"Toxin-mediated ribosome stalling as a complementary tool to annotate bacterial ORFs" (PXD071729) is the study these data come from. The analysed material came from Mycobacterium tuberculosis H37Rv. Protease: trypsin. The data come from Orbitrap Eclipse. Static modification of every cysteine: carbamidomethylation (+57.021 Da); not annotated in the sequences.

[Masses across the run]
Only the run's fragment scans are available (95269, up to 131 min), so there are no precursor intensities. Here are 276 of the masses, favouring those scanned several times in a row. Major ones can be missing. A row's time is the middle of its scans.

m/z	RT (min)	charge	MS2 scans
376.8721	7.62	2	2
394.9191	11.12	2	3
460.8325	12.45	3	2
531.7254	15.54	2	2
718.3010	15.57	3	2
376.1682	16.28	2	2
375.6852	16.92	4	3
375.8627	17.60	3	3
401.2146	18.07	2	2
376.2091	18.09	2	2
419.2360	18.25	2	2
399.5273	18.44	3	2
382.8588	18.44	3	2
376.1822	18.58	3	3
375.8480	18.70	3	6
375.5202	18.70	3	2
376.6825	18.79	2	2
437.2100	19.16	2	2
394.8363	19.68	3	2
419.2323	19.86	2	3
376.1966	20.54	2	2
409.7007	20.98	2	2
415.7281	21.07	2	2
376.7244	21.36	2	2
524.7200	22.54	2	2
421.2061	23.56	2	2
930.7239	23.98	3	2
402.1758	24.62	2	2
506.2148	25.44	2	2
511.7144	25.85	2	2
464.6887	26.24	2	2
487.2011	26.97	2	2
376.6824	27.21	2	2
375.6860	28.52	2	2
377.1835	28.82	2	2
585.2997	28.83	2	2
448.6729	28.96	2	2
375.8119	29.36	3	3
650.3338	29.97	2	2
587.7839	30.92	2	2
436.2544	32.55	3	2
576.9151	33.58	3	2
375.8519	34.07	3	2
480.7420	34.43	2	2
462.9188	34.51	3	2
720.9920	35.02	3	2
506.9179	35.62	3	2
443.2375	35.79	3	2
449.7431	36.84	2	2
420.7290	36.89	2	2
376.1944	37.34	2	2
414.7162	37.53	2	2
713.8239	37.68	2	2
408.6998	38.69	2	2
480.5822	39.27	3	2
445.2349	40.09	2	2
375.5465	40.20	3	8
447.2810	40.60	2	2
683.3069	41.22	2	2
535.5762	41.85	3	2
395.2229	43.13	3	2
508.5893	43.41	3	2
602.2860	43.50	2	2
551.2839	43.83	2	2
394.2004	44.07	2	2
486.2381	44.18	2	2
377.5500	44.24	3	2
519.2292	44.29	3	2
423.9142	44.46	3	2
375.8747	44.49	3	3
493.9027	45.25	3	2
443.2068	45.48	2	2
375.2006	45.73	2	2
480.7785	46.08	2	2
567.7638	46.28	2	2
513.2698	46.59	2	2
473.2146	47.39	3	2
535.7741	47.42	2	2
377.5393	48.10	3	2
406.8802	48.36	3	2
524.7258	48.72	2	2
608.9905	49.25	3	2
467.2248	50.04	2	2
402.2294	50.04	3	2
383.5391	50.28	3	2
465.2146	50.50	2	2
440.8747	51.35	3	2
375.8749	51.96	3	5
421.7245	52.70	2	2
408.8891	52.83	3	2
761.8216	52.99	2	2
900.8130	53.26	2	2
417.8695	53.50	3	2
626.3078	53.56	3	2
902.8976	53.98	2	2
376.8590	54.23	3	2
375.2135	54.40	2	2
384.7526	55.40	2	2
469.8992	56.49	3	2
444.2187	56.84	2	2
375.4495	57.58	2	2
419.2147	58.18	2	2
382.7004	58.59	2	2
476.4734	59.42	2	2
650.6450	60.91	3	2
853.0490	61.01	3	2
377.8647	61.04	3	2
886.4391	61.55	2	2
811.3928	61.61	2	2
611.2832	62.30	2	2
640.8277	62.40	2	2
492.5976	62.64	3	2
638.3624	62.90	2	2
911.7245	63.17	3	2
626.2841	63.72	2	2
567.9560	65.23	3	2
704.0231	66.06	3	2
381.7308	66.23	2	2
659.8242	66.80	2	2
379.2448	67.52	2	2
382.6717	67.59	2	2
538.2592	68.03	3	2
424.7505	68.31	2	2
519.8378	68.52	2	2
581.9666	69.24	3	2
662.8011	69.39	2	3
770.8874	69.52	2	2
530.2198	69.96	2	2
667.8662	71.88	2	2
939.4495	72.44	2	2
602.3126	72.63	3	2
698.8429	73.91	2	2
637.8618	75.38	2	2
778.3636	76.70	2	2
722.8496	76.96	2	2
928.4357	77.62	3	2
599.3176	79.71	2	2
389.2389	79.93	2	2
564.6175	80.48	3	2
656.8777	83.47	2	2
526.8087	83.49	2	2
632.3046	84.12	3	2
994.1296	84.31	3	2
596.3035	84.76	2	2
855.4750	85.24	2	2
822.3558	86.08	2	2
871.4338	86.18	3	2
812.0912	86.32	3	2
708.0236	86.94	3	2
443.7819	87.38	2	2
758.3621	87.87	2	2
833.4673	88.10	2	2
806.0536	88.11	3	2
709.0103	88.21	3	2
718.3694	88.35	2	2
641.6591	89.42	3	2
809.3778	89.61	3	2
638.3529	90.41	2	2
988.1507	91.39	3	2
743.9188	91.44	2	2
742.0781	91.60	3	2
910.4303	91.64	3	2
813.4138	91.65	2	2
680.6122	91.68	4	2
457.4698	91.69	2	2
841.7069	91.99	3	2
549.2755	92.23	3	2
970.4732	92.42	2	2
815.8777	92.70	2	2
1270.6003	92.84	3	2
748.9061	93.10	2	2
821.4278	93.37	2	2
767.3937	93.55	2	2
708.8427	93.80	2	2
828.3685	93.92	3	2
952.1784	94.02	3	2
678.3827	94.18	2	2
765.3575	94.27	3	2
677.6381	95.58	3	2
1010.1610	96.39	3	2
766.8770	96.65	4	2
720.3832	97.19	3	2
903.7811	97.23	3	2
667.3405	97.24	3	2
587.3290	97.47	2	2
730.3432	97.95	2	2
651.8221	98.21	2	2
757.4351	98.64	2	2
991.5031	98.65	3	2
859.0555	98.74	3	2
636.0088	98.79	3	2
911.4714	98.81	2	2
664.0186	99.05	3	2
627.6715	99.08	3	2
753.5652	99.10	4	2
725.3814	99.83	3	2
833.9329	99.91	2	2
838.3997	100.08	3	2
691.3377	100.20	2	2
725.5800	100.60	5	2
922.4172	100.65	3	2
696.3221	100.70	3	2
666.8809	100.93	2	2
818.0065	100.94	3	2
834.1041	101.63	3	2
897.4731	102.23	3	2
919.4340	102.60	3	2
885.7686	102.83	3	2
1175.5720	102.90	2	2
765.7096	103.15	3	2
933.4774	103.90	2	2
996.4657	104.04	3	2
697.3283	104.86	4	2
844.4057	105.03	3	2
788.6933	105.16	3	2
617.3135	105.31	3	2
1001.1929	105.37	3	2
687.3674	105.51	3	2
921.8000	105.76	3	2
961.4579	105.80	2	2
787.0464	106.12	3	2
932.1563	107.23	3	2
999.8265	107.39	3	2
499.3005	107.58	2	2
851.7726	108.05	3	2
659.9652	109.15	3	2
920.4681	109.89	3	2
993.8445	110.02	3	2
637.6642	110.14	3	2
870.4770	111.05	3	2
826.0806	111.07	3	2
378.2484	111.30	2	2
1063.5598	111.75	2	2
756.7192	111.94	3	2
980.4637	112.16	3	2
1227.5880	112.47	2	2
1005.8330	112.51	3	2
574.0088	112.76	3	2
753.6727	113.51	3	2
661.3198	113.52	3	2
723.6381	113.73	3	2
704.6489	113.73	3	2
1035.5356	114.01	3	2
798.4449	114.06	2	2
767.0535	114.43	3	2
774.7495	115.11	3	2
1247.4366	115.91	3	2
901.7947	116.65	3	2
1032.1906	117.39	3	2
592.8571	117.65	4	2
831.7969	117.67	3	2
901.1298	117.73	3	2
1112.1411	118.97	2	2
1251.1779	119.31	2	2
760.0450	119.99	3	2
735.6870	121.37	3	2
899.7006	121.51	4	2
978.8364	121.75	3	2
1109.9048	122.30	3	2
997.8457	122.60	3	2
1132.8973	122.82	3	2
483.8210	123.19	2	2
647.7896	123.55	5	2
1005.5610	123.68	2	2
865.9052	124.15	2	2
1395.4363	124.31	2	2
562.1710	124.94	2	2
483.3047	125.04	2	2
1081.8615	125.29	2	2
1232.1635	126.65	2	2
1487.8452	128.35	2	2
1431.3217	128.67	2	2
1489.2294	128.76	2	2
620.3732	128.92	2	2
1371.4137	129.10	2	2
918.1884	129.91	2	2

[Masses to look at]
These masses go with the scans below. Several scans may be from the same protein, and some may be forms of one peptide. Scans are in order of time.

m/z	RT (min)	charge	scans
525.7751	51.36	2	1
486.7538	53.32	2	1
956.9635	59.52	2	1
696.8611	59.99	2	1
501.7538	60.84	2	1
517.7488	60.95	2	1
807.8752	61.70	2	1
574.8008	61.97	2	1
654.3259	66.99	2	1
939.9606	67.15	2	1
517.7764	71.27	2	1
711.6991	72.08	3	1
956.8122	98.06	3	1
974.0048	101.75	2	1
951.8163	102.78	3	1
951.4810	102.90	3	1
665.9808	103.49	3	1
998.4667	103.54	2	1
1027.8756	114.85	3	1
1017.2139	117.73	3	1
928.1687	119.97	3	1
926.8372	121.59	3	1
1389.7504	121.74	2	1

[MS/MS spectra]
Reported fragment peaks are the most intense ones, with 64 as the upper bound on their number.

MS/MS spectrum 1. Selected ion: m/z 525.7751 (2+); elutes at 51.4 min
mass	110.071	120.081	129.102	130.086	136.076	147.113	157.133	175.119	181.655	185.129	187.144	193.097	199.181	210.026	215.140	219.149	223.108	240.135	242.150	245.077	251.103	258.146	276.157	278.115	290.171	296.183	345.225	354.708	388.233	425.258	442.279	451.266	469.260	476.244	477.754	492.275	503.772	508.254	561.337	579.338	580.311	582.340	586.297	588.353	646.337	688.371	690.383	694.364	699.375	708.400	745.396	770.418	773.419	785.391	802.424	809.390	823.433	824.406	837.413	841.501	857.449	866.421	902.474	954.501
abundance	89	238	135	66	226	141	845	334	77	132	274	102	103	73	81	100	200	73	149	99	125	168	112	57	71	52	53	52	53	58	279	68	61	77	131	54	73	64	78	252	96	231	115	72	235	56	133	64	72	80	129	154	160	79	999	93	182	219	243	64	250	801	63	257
Interpreted peaks: 175.119: y1 +R; 345.225: y3 +GI; 442.279: y4 +P; 646.337: y6 +GM[Oxidation]; 866.421: y8 +GY; 185.129: b2 +AI; 242.150: b3 +G; 582.340: y6-CH4SO; 745.396: y7-CH4SO; 802.424: y8-CH4SO; 157.133: a2; 278.115: int GYG; 136.076: immonium Y
Peptide call: AIGYGM[Oxidation]PGIR
Probability: 99%

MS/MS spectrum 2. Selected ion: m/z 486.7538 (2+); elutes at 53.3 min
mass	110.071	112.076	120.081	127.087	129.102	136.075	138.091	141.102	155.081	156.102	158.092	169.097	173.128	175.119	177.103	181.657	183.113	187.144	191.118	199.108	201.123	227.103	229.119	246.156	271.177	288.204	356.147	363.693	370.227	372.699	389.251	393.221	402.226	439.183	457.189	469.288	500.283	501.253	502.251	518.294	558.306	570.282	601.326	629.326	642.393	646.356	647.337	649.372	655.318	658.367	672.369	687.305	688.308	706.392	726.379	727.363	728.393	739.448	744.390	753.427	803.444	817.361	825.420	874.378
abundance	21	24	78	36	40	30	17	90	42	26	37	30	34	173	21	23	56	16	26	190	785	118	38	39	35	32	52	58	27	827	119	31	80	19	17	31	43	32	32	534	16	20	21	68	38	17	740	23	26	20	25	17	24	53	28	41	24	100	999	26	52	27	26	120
Interpreted peaks: 175.119: y1 +R; 288.204: y2 +L; 389.251: y3 +T; 518.294: y4 +E; 647.337: y5 +E; 744.390: y6 +P; 372.699: y6^2+; 229.119: b2 +DL; 158.092: y1-NH3; 271.177: y2-NH3; 500.283: y4-H2O; 629.326: y5-H2O; 726.379: y6-H2O; 727.363: y6-NH3; 363.693: y6-H2O^2+; 201.123: a2; 199.108: int PE-CO; 227.103: int PE; 356.147: int PEE; 570.282: int PEETL
Peptide call: DLPEETLR
Probability: 99%

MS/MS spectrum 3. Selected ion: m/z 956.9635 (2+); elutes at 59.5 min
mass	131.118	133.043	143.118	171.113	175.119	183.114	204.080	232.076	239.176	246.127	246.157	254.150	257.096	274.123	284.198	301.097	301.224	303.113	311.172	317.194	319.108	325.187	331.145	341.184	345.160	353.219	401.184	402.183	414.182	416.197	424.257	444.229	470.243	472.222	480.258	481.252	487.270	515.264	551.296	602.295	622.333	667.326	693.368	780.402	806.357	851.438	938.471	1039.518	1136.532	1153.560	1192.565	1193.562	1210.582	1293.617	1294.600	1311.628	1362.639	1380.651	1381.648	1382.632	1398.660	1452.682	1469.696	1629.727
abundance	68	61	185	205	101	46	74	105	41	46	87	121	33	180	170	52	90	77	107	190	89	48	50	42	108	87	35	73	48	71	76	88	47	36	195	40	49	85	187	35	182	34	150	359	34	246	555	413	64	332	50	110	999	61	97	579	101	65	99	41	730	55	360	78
Interpreted peaks: 175.119: y1 +R; 246.157: y2 +A; 317.194: y3 +A; 480.258: y4 +Y; 551.296: y5 +A; 622.333: y6 +A; 693.368: y7 +A; 780.402: y8 +S; 851.438: y9 +A; 938.471: y10 +S; 1039.518: y11 +T; 1153.560: y12 +N; 1210.582: y13 +G; 1311.628: y14 +T; 1398.660: y15 +S; 1469.696: y16 +A; 1629.727: y17 +C; 171.113: b2 +AV; 284.198: b3 +L; 444.229: b4 +C; 515.264: b5 +A; 602.295: b6 +S; 1362.639: b15; 1136.532: y12-NH3; 1192.565: y13-H2O; 1193.562: y13-NH3; 1293.617: y14-H2O; 1294.600: y14-NH3; 1380.651: y15-H2O; 1381.648: y15-NH3; 1452.682: y16-NH3; 806.357: y17-H2O^2+; 143.118: a2; 487.270: a5; 204.080: int CA-CO; 232.076: int CA; 246.127: int LC-CO; 274.123: int LC; 301.097: int CAS-H2O; 319.108: int CAS; 345.160: int LCA; 133.043: immonium C(cam)
Peptide call: AVLCASTGNTSASAAAYAAR
Probability: 99%

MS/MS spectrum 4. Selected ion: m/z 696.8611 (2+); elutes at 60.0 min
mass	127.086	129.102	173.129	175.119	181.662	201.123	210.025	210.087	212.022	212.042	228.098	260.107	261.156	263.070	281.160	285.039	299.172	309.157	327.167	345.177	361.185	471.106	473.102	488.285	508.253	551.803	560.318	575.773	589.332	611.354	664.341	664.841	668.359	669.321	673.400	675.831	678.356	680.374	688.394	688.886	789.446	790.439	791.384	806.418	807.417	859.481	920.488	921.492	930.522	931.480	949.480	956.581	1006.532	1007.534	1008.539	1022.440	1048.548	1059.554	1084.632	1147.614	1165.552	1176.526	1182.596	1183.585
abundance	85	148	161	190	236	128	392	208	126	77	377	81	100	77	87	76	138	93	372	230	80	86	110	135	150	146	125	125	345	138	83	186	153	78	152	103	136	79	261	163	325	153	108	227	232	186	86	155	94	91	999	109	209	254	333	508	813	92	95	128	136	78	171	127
Interpreted peaks: 488.285: y5; 589.332: y6 +T; 688.394: y7 +V; 789.446: y8 +T; 949.480: y9 +C; 1048.548: y10 +V; 1147.614: y11 +V; 668.359: y13^2+ +ST; 345.177: b4; 129.102: y1-H2O; 931.480: y9-H2O; 228.098: b3-H2O; 327.167: b4-H2O
Peptide call: GSTVVCTVTGNGLK
Probability: 99%

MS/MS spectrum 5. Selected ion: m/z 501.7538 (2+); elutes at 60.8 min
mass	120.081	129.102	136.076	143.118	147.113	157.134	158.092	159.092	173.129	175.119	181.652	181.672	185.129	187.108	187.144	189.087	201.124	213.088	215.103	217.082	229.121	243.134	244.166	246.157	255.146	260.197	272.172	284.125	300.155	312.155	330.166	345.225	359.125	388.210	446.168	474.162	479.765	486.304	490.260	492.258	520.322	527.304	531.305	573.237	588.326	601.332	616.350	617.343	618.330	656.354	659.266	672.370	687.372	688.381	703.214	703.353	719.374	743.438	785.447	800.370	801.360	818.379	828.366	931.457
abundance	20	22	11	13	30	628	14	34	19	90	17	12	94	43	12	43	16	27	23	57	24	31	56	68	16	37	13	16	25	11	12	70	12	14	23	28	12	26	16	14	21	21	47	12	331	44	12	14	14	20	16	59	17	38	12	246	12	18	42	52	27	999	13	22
Interpreted peaks: 175.119: y1 +R; 246.157: y2 +A; 345.225: y3 +V; 531.305: y4 +W; 588.326: y5 +G; 703.353: y6 +D; 818.379: y7 +D; 931.457: y8 +I; 185.129: b2 +AI; 300.155: b3 +D; 158.092: y1-NH3; 800.370: y7-H2O; 801.360: y7-NH3; 157.134: a2; 201.124: int ID-CO; 229.121: int ID; 474.162: int DDGW; 159.092: immonium W
Peptide call: AIDDGWVAR
Probability: 99%
Probably mixed in: SELADLTPR, charge 2, m/z 501.27; its peaks: 217.082: b2; 272.172: y2; 330.166: b3; 486.304: y4; 601.332: y5; 672.370: y6; 785.447: y7

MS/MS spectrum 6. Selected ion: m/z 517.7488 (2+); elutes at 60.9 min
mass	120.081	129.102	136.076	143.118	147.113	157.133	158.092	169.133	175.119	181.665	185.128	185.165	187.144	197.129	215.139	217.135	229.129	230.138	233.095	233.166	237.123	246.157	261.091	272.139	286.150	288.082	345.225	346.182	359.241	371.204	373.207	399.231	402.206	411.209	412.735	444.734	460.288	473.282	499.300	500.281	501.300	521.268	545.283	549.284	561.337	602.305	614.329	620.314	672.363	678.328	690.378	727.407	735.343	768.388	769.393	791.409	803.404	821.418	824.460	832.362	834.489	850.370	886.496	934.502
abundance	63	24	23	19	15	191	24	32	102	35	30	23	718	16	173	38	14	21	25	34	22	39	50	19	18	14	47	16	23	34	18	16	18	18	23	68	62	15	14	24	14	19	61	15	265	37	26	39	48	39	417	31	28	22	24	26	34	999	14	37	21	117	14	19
Interpreted peaks: 175.119: y1 +R; 246.157: y2 +A; 345.225: y3 +V; 620.314: y5 +GW[Dioxidation]; 735.343: y6 +D; 850.370: y7 +D; 185.128: b2 +AI; 158.092: y1-NH3; 229.129: y2-NH3; 545.283: y4-H2O; 832.362: y7-H2O; 157.133: a2
Peptide call: AIDDGW[Dioxidation]VAR
Probability: 40%

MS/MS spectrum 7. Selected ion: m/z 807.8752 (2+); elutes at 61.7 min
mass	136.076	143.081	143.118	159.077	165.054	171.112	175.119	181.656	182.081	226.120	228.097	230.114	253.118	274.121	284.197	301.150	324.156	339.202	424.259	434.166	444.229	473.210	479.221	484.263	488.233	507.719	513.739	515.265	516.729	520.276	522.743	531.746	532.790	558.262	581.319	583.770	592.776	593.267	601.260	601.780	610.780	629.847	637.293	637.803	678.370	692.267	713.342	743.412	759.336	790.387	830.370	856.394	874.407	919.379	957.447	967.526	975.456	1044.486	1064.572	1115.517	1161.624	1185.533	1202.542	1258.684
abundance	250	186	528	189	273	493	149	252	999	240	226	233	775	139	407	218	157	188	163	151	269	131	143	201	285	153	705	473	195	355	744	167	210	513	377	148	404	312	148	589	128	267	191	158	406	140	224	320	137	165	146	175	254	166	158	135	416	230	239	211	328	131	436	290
Compared with scan 3, the neutral mass is about 298.18 Da lighter. Recurring here: scan 3's b2, b3, b4 and b5. Moved by the same mass: that scan's y4 to 182.081 (y1 here), y5 to 253.118 (y2 here), y6 to 324.156 (y3 here).
Interpreted peaks: 182.081: y1 +Y; 253.118: y2 +A; 324.156: y3 +A; 171.112: b2 +AV; 284.197: b3 +L; 444.229: b4 +C; 515.265: b5 +A; 874.407: b9; 975.456: b10 +T; 856.394: b9-H2O; 957.447: b10-H2O; 1044.486: b11-H2O; 1115.517: b12-H2O; 1202.542: b13-H2O; 143.118: a2; 230.114: int ASA; 301.150: int ASAA; 136.076: immonium Y
Peptide call: AVLCASTGNTSASAAAY
Probability: 99%

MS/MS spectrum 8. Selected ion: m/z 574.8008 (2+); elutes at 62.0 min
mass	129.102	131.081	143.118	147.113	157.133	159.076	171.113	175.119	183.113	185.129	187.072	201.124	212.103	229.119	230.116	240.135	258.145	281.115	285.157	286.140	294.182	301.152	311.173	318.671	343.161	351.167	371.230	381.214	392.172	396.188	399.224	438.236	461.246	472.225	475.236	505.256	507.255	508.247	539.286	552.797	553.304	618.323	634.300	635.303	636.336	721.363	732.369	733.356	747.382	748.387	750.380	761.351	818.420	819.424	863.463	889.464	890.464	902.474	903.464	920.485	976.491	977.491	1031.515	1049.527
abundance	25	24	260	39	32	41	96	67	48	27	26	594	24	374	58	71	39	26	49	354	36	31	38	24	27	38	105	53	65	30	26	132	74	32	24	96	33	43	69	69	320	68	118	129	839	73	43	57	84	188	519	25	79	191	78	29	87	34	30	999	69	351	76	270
Interpreted peaks: 147.113: y1 +K; 294.182: y2 +F; 381.214: y3 +S; 438.236: y4 +G; 539.286: y5 +T; 636.336: y6 +P; 318.671: y6^2+; 750.380: y7 +N; 863.463: y8 +L; 920.485: y9 +G; 1049.527: y10 +E; 229.119: b2 +VE; 286.140: b3 +G; 399.224: b4 +L; 129.102: y1-H2O; 618.323: y6-H2O; 732.369: y7-H2O; 733.356: y7-NH3; 902.474: y9-H2O; 903.464: y9-NH3; 1031.515: y10-H2O; 201.124: a2; 258.145: a3; 371.230: a4; 131.081: int TG-CO; 159.076: int TG; 187.072: int EG; 212.103: int NP; 285.157: int GLN; 343.161: int PTGS
Peptide call: VEGLNPTGSFK
Probability: 99%
Probably mixed in: AVSAALEIGCR, charge 2, m/z 573.80; its peaks: 171.113: b2; 175.119: y1; 392.172: y3; 505.256: y4; 634.300: y5; 747.382: y6; 818.420: y7; 976.491: y9

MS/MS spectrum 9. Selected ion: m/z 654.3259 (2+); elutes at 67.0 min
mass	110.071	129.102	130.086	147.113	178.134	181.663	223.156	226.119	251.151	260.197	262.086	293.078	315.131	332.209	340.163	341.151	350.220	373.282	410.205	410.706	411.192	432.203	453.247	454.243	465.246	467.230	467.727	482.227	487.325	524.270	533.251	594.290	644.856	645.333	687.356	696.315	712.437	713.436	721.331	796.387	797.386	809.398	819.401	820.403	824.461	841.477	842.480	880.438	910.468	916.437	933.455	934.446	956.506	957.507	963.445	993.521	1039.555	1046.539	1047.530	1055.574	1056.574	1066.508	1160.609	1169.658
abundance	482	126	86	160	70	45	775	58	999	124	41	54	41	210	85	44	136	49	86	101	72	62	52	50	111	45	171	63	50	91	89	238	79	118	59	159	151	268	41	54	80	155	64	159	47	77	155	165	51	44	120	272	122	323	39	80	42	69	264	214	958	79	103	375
Interpreted peaks: 432.203: y3 +PCR; 533.251: y4 +T; 696.315: y5 +Y; 809.398: y6 +L; 880.438: y7 +A; 993.521: y8 +L; 315.131: b3 +QGE; 410.205: b4-H2O; 411.192: b4-NH3; 482.227: b5-NH3
Peptide call: QGELALYTPCR
Probability: 90%
Probably mixed in: HLVDEPQNLIK, charge 2, m/z 653.36; its peaks: 147.113: y1; 251.151: b2; 260.197: y2; 350.220: b3; 373.282: y3; 465.246: b4; 487.325: y4; 594.290: b5; 712.437: y6; 819.401: b7; 841.477: y7; 956.506: y8; 1055.574: y9

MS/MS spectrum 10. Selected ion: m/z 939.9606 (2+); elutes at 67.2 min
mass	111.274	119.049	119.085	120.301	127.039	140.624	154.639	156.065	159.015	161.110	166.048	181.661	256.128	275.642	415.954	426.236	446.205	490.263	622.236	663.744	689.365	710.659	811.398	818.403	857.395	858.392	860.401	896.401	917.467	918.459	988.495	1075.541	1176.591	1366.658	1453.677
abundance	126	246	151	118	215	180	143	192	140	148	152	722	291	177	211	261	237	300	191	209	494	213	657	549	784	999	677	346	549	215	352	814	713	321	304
Interpreted peaks: 490.263: y4; 689.365: y6 +AQ; 818.403: y7 +E; 917.467: y8 +V; 988.495: y9 +A; 1075.541: y10 +S; 1176.591: y11 +T; 1366.658: y12 +W[Trp->Kynurenin]; 1453.677: y13 +S; 811.398: y15^2+ +PA; 426.236: b5; 256.128: int SPA; 446.205: int PASW[Trp->Kynurenin]
Peptide call: IGSPASW[Trp->Kynurenin]TSAVEAQQQSK
Probability: 90%

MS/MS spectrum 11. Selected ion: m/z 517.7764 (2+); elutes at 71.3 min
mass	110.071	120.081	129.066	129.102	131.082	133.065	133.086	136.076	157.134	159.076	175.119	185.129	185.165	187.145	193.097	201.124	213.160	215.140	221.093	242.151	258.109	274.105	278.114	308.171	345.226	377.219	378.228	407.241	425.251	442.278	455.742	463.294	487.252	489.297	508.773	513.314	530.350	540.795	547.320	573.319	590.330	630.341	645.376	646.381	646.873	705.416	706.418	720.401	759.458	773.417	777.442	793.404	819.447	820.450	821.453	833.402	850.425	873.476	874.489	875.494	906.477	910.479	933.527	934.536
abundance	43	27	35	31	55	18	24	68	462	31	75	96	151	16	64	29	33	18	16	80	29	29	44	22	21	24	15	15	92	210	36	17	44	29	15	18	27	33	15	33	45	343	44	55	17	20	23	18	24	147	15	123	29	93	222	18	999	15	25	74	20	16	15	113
Relative to scan 1, this peptide measures about 16.00 Da lighter. Shared peaks include scan 1's b2, b3, y1, y3 and y4. Moved by the same mass: that scan's y6 to 630.341, y8 to 850.425.
Interpreted peaks: 175.119: y1 +R; 345.226: y3 +GI; 442.278: y4 +P; 573.319: y5 +M; 630.341: y6 +G; 793.404: y7 +Y; 850.425: y8 +G; 185.129: b2 +AI; 242.151: b3 +G; 425.251: y4-NH3; 833.402: y8-NH3; 157.134: a2; 508.773: p-H2O^2+; 193.097: int GY-CO; 221.093: int GY; 278.114: int GYG; 136.076: immonium Y
Peptide call: AIGYGMPGIR
Probability: 99%
Probably mixed in: AGELVGLHPEATISR, charge 3, m/z 517.28; its peaks: 129.066: b2; 258.109: b3; 547.320: y5; 773.417: y7; 910.479: y8

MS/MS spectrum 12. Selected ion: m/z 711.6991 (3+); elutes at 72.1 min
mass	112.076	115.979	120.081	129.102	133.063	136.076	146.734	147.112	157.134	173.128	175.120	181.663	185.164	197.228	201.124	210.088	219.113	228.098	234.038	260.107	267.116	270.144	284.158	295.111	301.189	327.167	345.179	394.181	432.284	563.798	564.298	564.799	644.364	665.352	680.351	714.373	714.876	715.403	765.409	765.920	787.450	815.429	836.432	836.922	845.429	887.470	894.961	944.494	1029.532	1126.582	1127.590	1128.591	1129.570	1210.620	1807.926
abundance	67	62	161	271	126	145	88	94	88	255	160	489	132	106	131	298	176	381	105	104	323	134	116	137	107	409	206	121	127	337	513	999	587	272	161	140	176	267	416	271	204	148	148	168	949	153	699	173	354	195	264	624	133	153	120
Interpreted peaks: 147.112: y1 +K; 432.284: y4 +TAL; 644.364: y6 +PD; 887.470: y8 +KD; 665.352: y13^2+; 714.876: y14^2+ +V; 765.409: y15^2+ +T; 845.429: y16^2+ +C; 894.961: y17^2+ +V; 944.494: y18^2+ +V; 345.179: b4; 129.102: y1-H2O; 1210.620: y12-H2O; 836.432: y16-H2O^2+; 836.922: y16-NH3^2+; 1029.532: y20-H2O^2+; 228.098: b3-H2O; 327.167: b4-H2O
Peptide call: GSTVVCTVTGNGLKDPDTALK
Probability: 99%

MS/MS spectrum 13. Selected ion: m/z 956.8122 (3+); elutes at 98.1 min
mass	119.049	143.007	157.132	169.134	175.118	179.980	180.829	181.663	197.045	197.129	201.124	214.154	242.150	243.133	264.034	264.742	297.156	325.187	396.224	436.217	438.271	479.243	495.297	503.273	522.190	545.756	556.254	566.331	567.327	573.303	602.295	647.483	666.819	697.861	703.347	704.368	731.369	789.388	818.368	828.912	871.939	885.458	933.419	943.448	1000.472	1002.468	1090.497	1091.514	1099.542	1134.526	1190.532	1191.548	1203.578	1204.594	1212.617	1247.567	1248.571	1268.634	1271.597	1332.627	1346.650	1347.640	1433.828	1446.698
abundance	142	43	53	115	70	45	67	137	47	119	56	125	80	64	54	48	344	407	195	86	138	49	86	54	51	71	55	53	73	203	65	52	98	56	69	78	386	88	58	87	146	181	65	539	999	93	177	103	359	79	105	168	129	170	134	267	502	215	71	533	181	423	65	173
Interpreted peaks: 175.118: y1 +R; 573.303: y5; 731.369: y7 +GT; 943.448: y9 +PD; 1000.472: y10 +G; 1099.542: y11 +V; 1212.617: y12 +L; 789.388: b7; 1090.497: b10 +SVD; 545.756: b10^2+; 1203.578: b11 +L; 602.295: b11^2+; 1332.627: b12 +E; 666.819: b12^2+; 828.912: b15^2+ +PVQ; 885.458: b16^2+ +L; 1347.640: b26^2+; 479.243: b9-H2O^2+; 1268.634: b12-CH4SO; 169.134: int PV-CO; 197.129: int PV; 214.154: int QL-CO; 242.150: int QL; 243.133: int LE; 325.187: int PVQ; 438.271: int PVQL
Peptide call: RPSGMLM[Oxidation]SVDLEPVQLVGPDGTPTAER
Probability: 55%
Alternative assignments: RPSGM[Oxidation]LMSVDLEPVQLVGPDGTPTAER (prob. 30%)

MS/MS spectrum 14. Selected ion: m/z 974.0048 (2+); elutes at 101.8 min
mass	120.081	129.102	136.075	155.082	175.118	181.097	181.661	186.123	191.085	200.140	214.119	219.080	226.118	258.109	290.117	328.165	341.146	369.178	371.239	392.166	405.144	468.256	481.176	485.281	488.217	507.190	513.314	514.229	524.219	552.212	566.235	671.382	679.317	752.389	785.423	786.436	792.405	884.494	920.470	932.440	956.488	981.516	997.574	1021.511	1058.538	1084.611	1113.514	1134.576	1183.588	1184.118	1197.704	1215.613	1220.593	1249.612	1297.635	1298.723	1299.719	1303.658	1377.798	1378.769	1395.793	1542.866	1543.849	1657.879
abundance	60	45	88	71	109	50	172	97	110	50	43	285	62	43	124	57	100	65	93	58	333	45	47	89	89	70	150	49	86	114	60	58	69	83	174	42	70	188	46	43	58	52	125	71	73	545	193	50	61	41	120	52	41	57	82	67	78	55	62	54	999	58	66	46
Interpreted peaks: 175.118: y1 +R; 371.239: y3 +PV; 485.281: y4 +N; 671.382: y6 +SV; 785.423: y7 +N; 884.494: y8 +V; 997.574: y9 +L; 1084.611: y10 +S; 1197.704: y11 +I; 1395.793: y13 +PT; 1542.866: y14 +F; 1657.879: y15 +D; 219.080: b2 +M[Oxidation]A; 290.117: b3 +A; 405.144: b4 +D; 552.212: b5 +F; 468.256: y4-NH3; 1377.798: y13-H2O; 1378.769: y13-NH3; 155.082: b2-CH4SO; 226.118: b3-CH4SO; 341.146: b4-CH4SO; 191.085: a2; 524.219: a5; 186.123: int VN-CO; 214.119: int VN; 258.109: int AAD; 120.081: immonium F
Peptide call: M[Oxidation]AADFPTISLVNSVNPVR
Probability: 99%

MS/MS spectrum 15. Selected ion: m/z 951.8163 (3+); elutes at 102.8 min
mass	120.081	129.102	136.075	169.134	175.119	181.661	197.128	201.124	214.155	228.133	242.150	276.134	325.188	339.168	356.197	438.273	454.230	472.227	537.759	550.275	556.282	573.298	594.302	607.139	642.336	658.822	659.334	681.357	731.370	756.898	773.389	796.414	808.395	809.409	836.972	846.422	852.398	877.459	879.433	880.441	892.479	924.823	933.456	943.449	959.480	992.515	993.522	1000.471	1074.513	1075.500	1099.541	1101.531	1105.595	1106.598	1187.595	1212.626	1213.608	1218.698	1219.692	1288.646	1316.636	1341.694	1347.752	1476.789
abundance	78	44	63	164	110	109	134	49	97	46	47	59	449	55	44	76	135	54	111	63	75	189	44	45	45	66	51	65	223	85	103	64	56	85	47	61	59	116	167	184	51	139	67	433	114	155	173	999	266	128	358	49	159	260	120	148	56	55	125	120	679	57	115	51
Interpreted peaks: 175.119: y1 +R; 573.298: y5; 731.370: y7 +GT; 943.449: y9 +PD; 472.227: y9^2+; 1000.471: y10 +G; 1099.541: y11 +V; 550.275: y11^2+; 1212.626: y12 +L; 642.336: b6; 773.389: b7 +M; 959.480: b9 +SV; 1074.513: b10 +D; 537.759: b10^2+; 1187.595: b11 +L; 594.302: b11^2+; 1316.636: b12 +E; 658.822: b12^2+; 877.459: b16^2+; 1288.646: a12; 169.134: int PV-CO; 197.128: int PV; 214.155: int QL-CO; 228.133: int VQ; 242.150: int QL; 325.188: int PVQ; 438.273: int PVQL; 454.230: int EPVQ
Peptide call: RPSGMLMSVDLEPVQLVGPDGTPTAER at M+1
Probability: 99%

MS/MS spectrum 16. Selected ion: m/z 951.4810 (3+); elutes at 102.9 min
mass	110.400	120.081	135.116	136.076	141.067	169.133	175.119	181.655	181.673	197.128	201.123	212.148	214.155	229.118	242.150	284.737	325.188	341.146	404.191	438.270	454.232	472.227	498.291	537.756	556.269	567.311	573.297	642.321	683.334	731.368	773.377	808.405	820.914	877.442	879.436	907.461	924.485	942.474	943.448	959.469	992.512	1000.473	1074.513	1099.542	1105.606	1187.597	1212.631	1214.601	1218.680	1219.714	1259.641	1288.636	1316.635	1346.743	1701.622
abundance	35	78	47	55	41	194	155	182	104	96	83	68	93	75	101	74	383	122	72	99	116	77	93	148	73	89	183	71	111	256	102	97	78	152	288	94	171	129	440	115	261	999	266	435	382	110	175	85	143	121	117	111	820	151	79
Interpreted peaks: 175.119: y1 +R; 573.297: y5; 731.368: y7 +GT; 943.448: y9 +PD; 472.227: y9^2+; 1000.473: y10 +G; 1099.542: y11 +V; 1212.631: y12 +L; 773.377: b7; 959.469: b9 +SV; 1074.513: b10 +D; 537.756: b10^2+; 1187.597: b11 +L; 1316.635: b12 +E; 820.914: b15^2+ +PVQ; 877.442: b16^2+ +L; 556.269: y5-NH3; 1288.636: a12; 169.133: int PV-CO; 197.128: int PV; 201.123: int DL-CO; 214.155: int QL-CO; 229.118: int DL; 242.150: int QL; 325.188: int PVQ; 438.270: int PVQL; 454.232: int EPVQ
Peptide call: RPSGMLMSVDLEPVQLVGPDGTPTAER
Probability: 90%
Probably mixed in: AASPVEQIIIAQEFTAGR, charge 2, m/z 951.01; its peaks: 683.334: b7; 879.436: y8; 992.512: y9; 1105.606: y10; 1218.680: y11; 1346.743: y12

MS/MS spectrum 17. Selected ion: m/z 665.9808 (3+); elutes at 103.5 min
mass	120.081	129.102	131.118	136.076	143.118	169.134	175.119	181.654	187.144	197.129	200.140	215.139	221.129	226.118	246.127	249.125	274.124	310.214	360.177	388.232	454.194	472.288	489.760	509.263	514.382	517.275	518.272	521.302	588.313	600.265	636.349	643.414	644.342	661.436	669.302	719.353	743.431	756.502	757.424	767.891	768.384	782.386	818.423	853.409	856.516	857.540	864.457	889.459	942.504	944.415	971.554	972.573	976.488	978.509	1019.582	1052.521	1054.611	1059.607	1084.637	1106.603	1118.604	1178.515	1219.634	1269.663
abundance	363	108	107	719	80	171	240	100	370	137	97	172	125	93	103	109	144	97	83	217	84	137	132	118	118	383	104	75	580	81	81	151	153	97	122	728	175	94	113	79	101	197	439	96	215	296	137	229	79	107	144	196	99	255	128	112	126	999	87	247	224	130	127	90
Interpreted peaks: 175.119: y1 +R; 388.232: y4 +AAA; 517.275: y5 +E; 588.313: y6 +A; 719.353: y7 +M; 360.177: y7^2+; 818.423: y8 +V; 889.459: y9 +A; 1052.521: y10 +Y; 600.265: b6; 944.415: b9 +LAC; 1178.515: b11 +YA; 136.076: immonium Y
Peptide call: VDGNDVLACYAVMAEAAAR
Probability: 99%
Probably mixed in: KLTIASEIYPVLCGSAFK, charge 3, m/z 666.36; its peaks: 669.302: y6; 743.431: b7; 782.386: y7; 856.516: b8; 978.509: y9; 1019.582: b9

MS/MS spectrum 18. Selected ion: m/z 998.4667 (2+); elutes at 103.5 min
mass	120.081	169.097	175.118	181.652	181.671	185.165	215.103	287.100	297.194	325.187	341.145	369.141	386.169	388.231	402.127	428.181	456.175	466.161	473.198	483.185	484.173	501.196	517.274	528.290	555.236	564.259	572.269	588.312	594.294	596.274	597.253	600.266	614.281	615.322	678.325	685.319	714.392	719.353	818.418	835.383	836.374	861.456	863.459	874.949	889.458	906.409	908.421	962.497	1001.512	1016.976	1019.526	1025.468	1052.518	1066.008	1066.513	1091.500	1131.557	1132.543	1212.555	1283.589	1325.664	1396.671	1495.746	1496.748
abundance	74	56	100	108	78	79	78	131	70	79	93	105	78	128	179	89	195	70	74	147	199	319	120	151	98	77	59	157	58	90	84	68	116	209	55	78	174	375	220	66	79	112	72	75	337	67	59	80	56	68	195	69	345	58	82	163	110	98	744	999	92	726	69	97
Same neutral mass as scan 17, in a different charge state and at about the same time. The peaks in common include scan 17's y1, y4, y5, y6, y7, y8, y9 and y10.
Interpreted peaks: 175.118: y1 +R; 388.231: y4 +AAA; 517.274: y5 +E; 588.312: y6 +A; 719.353: y7 +M; 818.418: y8 +V; 889.458: y9 +A; 1052.518: y10 +Y; 1212.555: y11 +C; 1283.589: y12 +A; 1396.671: y13 +L; 1495.746: y14 +V; 215.103: b2 +VD; 386.169: b4 +GN; 501.196: b5 +D; 600.266: b6 +V; 369.141: b4-NH3; 483.185: b5-H2O; 484.173: b5-NH3; 473.198: a5; 572.269: a6; 287.100: int DGN; 402.127: int DGND; 1496.748: y14 isotope
Peptide call: VDGNDVLACYAVMAEAAAR
Probability: 99%

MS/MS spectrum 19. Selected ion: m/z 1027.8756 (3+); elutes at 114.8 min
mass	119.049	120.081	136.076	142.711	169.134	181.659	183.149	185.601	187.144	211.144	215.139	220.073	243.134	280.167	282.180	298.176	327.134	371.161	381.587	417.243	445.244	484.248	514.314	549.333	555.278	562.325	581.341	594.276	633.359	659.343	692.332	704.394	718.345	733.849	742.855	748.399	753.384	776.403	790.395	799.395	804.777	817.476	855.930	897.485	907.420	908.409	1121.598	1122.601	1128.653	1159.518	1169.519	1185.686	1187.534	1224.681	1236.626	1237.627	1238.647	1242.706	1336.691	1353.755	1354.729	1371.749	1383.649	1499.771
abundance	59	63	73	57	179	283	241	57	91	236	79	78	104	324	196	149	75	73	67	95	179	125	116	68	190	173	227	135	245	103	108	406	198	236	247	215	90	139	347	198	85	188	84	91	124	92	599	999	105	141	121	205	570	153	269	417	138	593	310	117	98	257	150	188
Interpreted peaks: 562.325: y5; 633.359: y6 +A; 704.394: y7 +A; 817.476: y8 +I; 514.314: y10^2+ +PL; 1128.653: y11 +T; 1185.686: y12 +G; 1242.706: y13 +G; 1371.749: y14 +E; 581.341: b5; 753.384: b7 +GD; 1187.534: b10 +DW[Dioxidation]T; 594.276: b10^2+; 1383.649: b12 +PV; 692.332: b12^2+; 742.855: b13^2+ +T; 799.395: b14^2+ +L; 855.930: b15^2+ +L; 1224.681: y13-H2O; 1353.755: y14-H2O; 1354.729: y14-NH3; 1169.519: b10-H2O; 733.849: b13-H2O^2+; 790.395: b14-H2O^2+; 183.149: int LP-CO; 187.144: int TL-CO; 211.144: int LP; 215.139: int TL; 243.134: int LE; 280.167: int TPV-H2O; 298.176: int TPV
Peptide call: DRLPVGDDW[Dioxidation]TPVTLLEGGTPLIAATNLSK
Probability: 85%

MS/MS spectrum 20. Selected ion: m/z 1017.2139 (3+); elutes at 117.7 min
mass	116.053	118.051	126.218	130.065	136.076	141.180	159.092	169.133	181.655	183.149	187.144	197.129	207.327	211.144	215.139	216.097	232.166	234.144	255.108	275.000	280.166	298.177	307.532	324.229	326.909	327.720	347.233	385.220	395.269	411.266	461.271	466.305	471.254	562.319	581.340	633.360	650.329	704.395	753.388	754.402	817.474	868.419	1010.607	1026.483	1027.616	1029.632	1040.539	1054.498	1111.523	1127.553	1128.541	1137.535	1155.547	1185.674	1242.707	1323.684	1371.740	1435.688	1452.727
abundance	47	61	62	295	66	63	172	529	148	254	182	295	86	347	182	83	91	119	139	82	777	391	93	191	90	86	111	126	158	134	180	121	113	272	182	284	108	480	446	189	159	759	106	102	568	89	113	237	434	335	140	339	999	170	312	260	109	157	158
Relative to scan 19, the neutral mass is about 31.99 Da lighter. Recurring here: scan 19's b7, y5, y6, y7, y8, y12, y13 and y14. Moved by the same mass: that scan's b10 to 1155.547.
Interpreted peaks: 234.144: y2 +SK; 347.233: y3 +L; 461.271: y4 +N; 562.319: y5 +T; 633.360: y6 +A; 704.395: y7 +A; 817.474: y8 +I; 1027.616: y10 +PL; 1185.674: y12 +GT; 1242.707: y13 +G; 1371.740: y14 +E; 385.220: b3 +DRL; 581.340: b5 +PV; 753.388: b7 +GD; 868.419: b8 +D; 1054.498: b9 +W; 1155.547: b10 +T; 1452.727: b13 +PVT; 1010.607: y10-NH3; 255.108: b2-NH3; 1137.535: b10-H2O; 1435.688: b13-NH3; 1127.553: a10; 169.133: int PV-CO; 183.149: int LP-CO; 187.144: int TL-CO; 197.129: int PV; 211.144: int LP; 215.139: int TL; 216.097: int TN; 280.166: int TPV-H2O; 298.177: int TPV; 324.229: int PLI; 395.269: int PLIA; 466.305: int PLIAA; 159.092: immonium W
Peptide call: DRLPVGDDWTPVTLLEGGTPLIAATNLSK
Probability: 99%

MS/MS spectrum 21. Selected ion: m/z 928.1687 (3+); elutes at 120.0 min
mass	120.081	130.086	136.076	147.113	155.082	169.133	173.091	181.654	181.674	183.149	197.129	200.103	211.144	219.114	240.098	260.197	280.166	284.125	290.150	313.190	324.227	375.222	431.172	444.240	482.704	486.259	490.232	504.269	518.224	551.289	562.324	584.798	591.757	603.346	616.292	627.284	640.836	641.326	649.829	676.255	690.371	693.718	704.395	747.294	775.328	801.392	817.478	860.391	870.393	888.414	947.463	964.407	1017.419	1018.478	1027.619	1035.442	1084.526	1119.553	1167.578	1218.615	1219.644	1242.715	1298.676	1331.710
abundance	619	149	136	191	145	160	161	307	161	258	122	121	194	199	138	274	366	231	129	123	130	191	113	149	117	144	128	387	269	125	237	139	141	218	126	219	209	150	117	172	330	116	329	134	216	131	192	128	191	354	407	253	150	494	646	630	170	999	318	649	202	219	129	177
Interpreted peaks: 147.113: y1 +K; 562.324: y5; 704.395: y7 +AA; 817.478: y8 +I; 1027.619: y10 +PL; 1242.715: y13 +GGT; 211.144: b2 +LP; 888.414: b8; 1084.526: b10 +PV; 1298.676: b12 +TL; 130.086: y1-NH3; 444.240: y4-NH3; 870.393: b8-H2O; 1167.578: b11-H2O; 183.149: a2; 324.227: int PLI
Peptide call: LPVGDDW[Trp->Kynurenin]TPVTLLEGGTPLIAATNLSK
Probability: 30%

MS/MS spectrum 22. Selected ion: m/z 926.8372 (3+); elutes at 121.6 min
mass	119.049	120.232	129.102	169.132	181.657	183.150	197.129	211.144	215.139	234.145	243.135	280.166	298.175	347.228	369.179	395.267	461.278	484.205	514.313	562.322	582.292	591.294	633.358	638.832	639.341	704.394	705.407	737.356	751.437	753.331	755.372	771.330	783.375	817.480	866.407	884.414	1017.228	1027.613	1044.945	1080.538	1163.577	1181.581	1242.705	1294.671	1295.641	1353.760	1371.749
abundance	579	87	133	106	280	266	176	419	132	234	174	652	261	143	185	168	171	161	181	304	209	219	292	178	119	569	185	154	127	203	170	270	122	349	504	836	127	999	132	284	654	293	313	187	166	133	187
Relative to scan 20, this peptide measures about 271.13 Da lighter. Recurring here: that scan's y4, y5, y6, y7, y8, y10, y13 and y14. Shifted by that mass: scan 20's b9 to 783.375 (b7 here), b10 to 884.414 (b8 here), b13 to 1181.581 (b11 here).
Interpreted peaks: 234.145: y2 +SK; 347.228: y3 +L; 461.278: y4 +N; 562.322: y5 +T; 633.358: y6 +A; 704.394: y7 +A; 817.480: y8 +I; 1027.613: y10 +PL; 514.313: y10^2+; 1242.705: y13 +GGT; 1371.749: y14 +E; 211.144: b2 +LP; 783.375: b7; 884.414: b8 +T; 1080.538: b10 +PV; 1181.581: b11 +T; 1294.671: b12 +L; 129.102: y1-H2O; 866.407: b8-H2O; 1163.577: b11-H2O; 183.150: a2; 755.372: a7; 169.132: int PV-CO; 197.129: int PV; 215.139: int TL; 243.135: int LE; 280.166: int TPV-H2O; 298.175: int TPV; 369.179: int PVGD; 395.267: int PLIA; 484.205: int PVGDD
Peptide call: LPVGDDWTPVTLLEGGTPLIAATNLSK
Probability: 98%

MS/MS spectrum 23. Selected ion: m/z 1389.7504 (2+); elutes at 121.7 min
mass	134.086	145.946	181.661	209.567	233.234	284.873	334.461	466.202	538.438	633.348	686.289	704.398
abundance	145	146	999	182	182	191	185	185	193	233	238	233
Interpreted peaks: 633.348: y6; 704.398: y7 +A
Peptide call: LPVGDDWTPVTLLEGGTPLIAATNLSK
Probability: 60%

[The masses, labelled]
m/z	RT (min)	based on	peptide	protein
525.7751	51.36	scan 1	AIGYGM[Oxidation]PGIR	bkdA
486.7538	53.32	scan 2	DLPEETLR	bkdA
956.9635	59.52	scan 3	AVLCASTGNTSASAAAYAAR	thrC
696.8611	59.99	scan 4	GSTVVCTVTGNGLK	thrC
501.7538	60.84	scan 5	AIDDGWVAR	thrC
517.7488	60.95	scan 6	AIDDGW[Dioxidation]VAR (only a guess)	thrC, if the peptide is right
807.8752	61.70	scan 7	AVLCASTGNTSASAAAY	thrC
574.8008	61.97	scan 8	VEGLNPTGSFK	thrC
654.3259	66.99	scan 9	QGELALYTPCR	bkdA
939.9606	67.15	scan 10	IGSPASW[Trp->Kynurenin]TSAVEAQQQSK	thrC
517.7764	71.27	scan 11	AIGYGMPGIR	bkdA
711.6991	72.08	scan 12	GSTVVCTVTGNGLKDPDTALK	thrC
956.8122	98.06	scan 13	RPSGMLM[Oxidation]SVDLEPVQLVGPDGTPTAER (site uncertain)	bkdA
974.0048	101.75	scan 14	M[Oxidation]AADFPTISLVNSVNPVR	thrC
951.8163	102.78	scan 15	RPSGMLMSVDLEPVQLVGPDGTPTAER at M+1	bkdA
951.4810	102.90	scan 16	RPSGMLMSVDLEPVQLVGPDGTPTAER	bkdA
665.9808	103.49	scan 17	VDGNDVLACYAVMAEAAAR	bkdA
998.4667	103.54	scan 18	VDGNDVLACYAVMAEAAAR	bkdA
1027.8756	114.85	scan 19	DRLPVGDDW[Dioxidation]TPVTLLEGGTPLIAATNLSK	thrC
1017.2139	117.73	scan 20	DRLPVGDDWTPVTLLEGGTPLIAATNLSK	thrC
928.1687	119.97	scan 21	LPVGDDW[Trp->Kynurenin]TPVTLLEGGTPLIAATNLSK (only a guess)	thrC, if the peptide is right
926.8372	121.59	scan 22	LPVGDDWTPVTLLEGGTPLIAATNLSK	thrC
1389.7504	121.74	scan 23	LPVGDDWTPVTLLEGGTPLIAATNLSK (uncertain)	thrC, if the peptide is right

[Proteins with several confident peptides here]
- Scans 1, 2, 9, 11, 13, 15, 16, 17 and 18: 5 peptides of 3-methyl-2-oxobutanoate dehydrogenase subunit alpha (bkdA, P9WIS3). These scans cover residues 7-33, 38-45, 67-77 and 221-249 of its 367 residues.
- Scans 3, 4, 5, 7, 8, 10, 12, 14, 19, 20 and 22: 10 peptides of Threonine synthase (thrC, P9WG59). These scans cover residues 21-49, 59-69, 87-106, 152-169, 252-269 and 309-338 of its 360 residues. Scans 6, 21 and 23 may belong here too.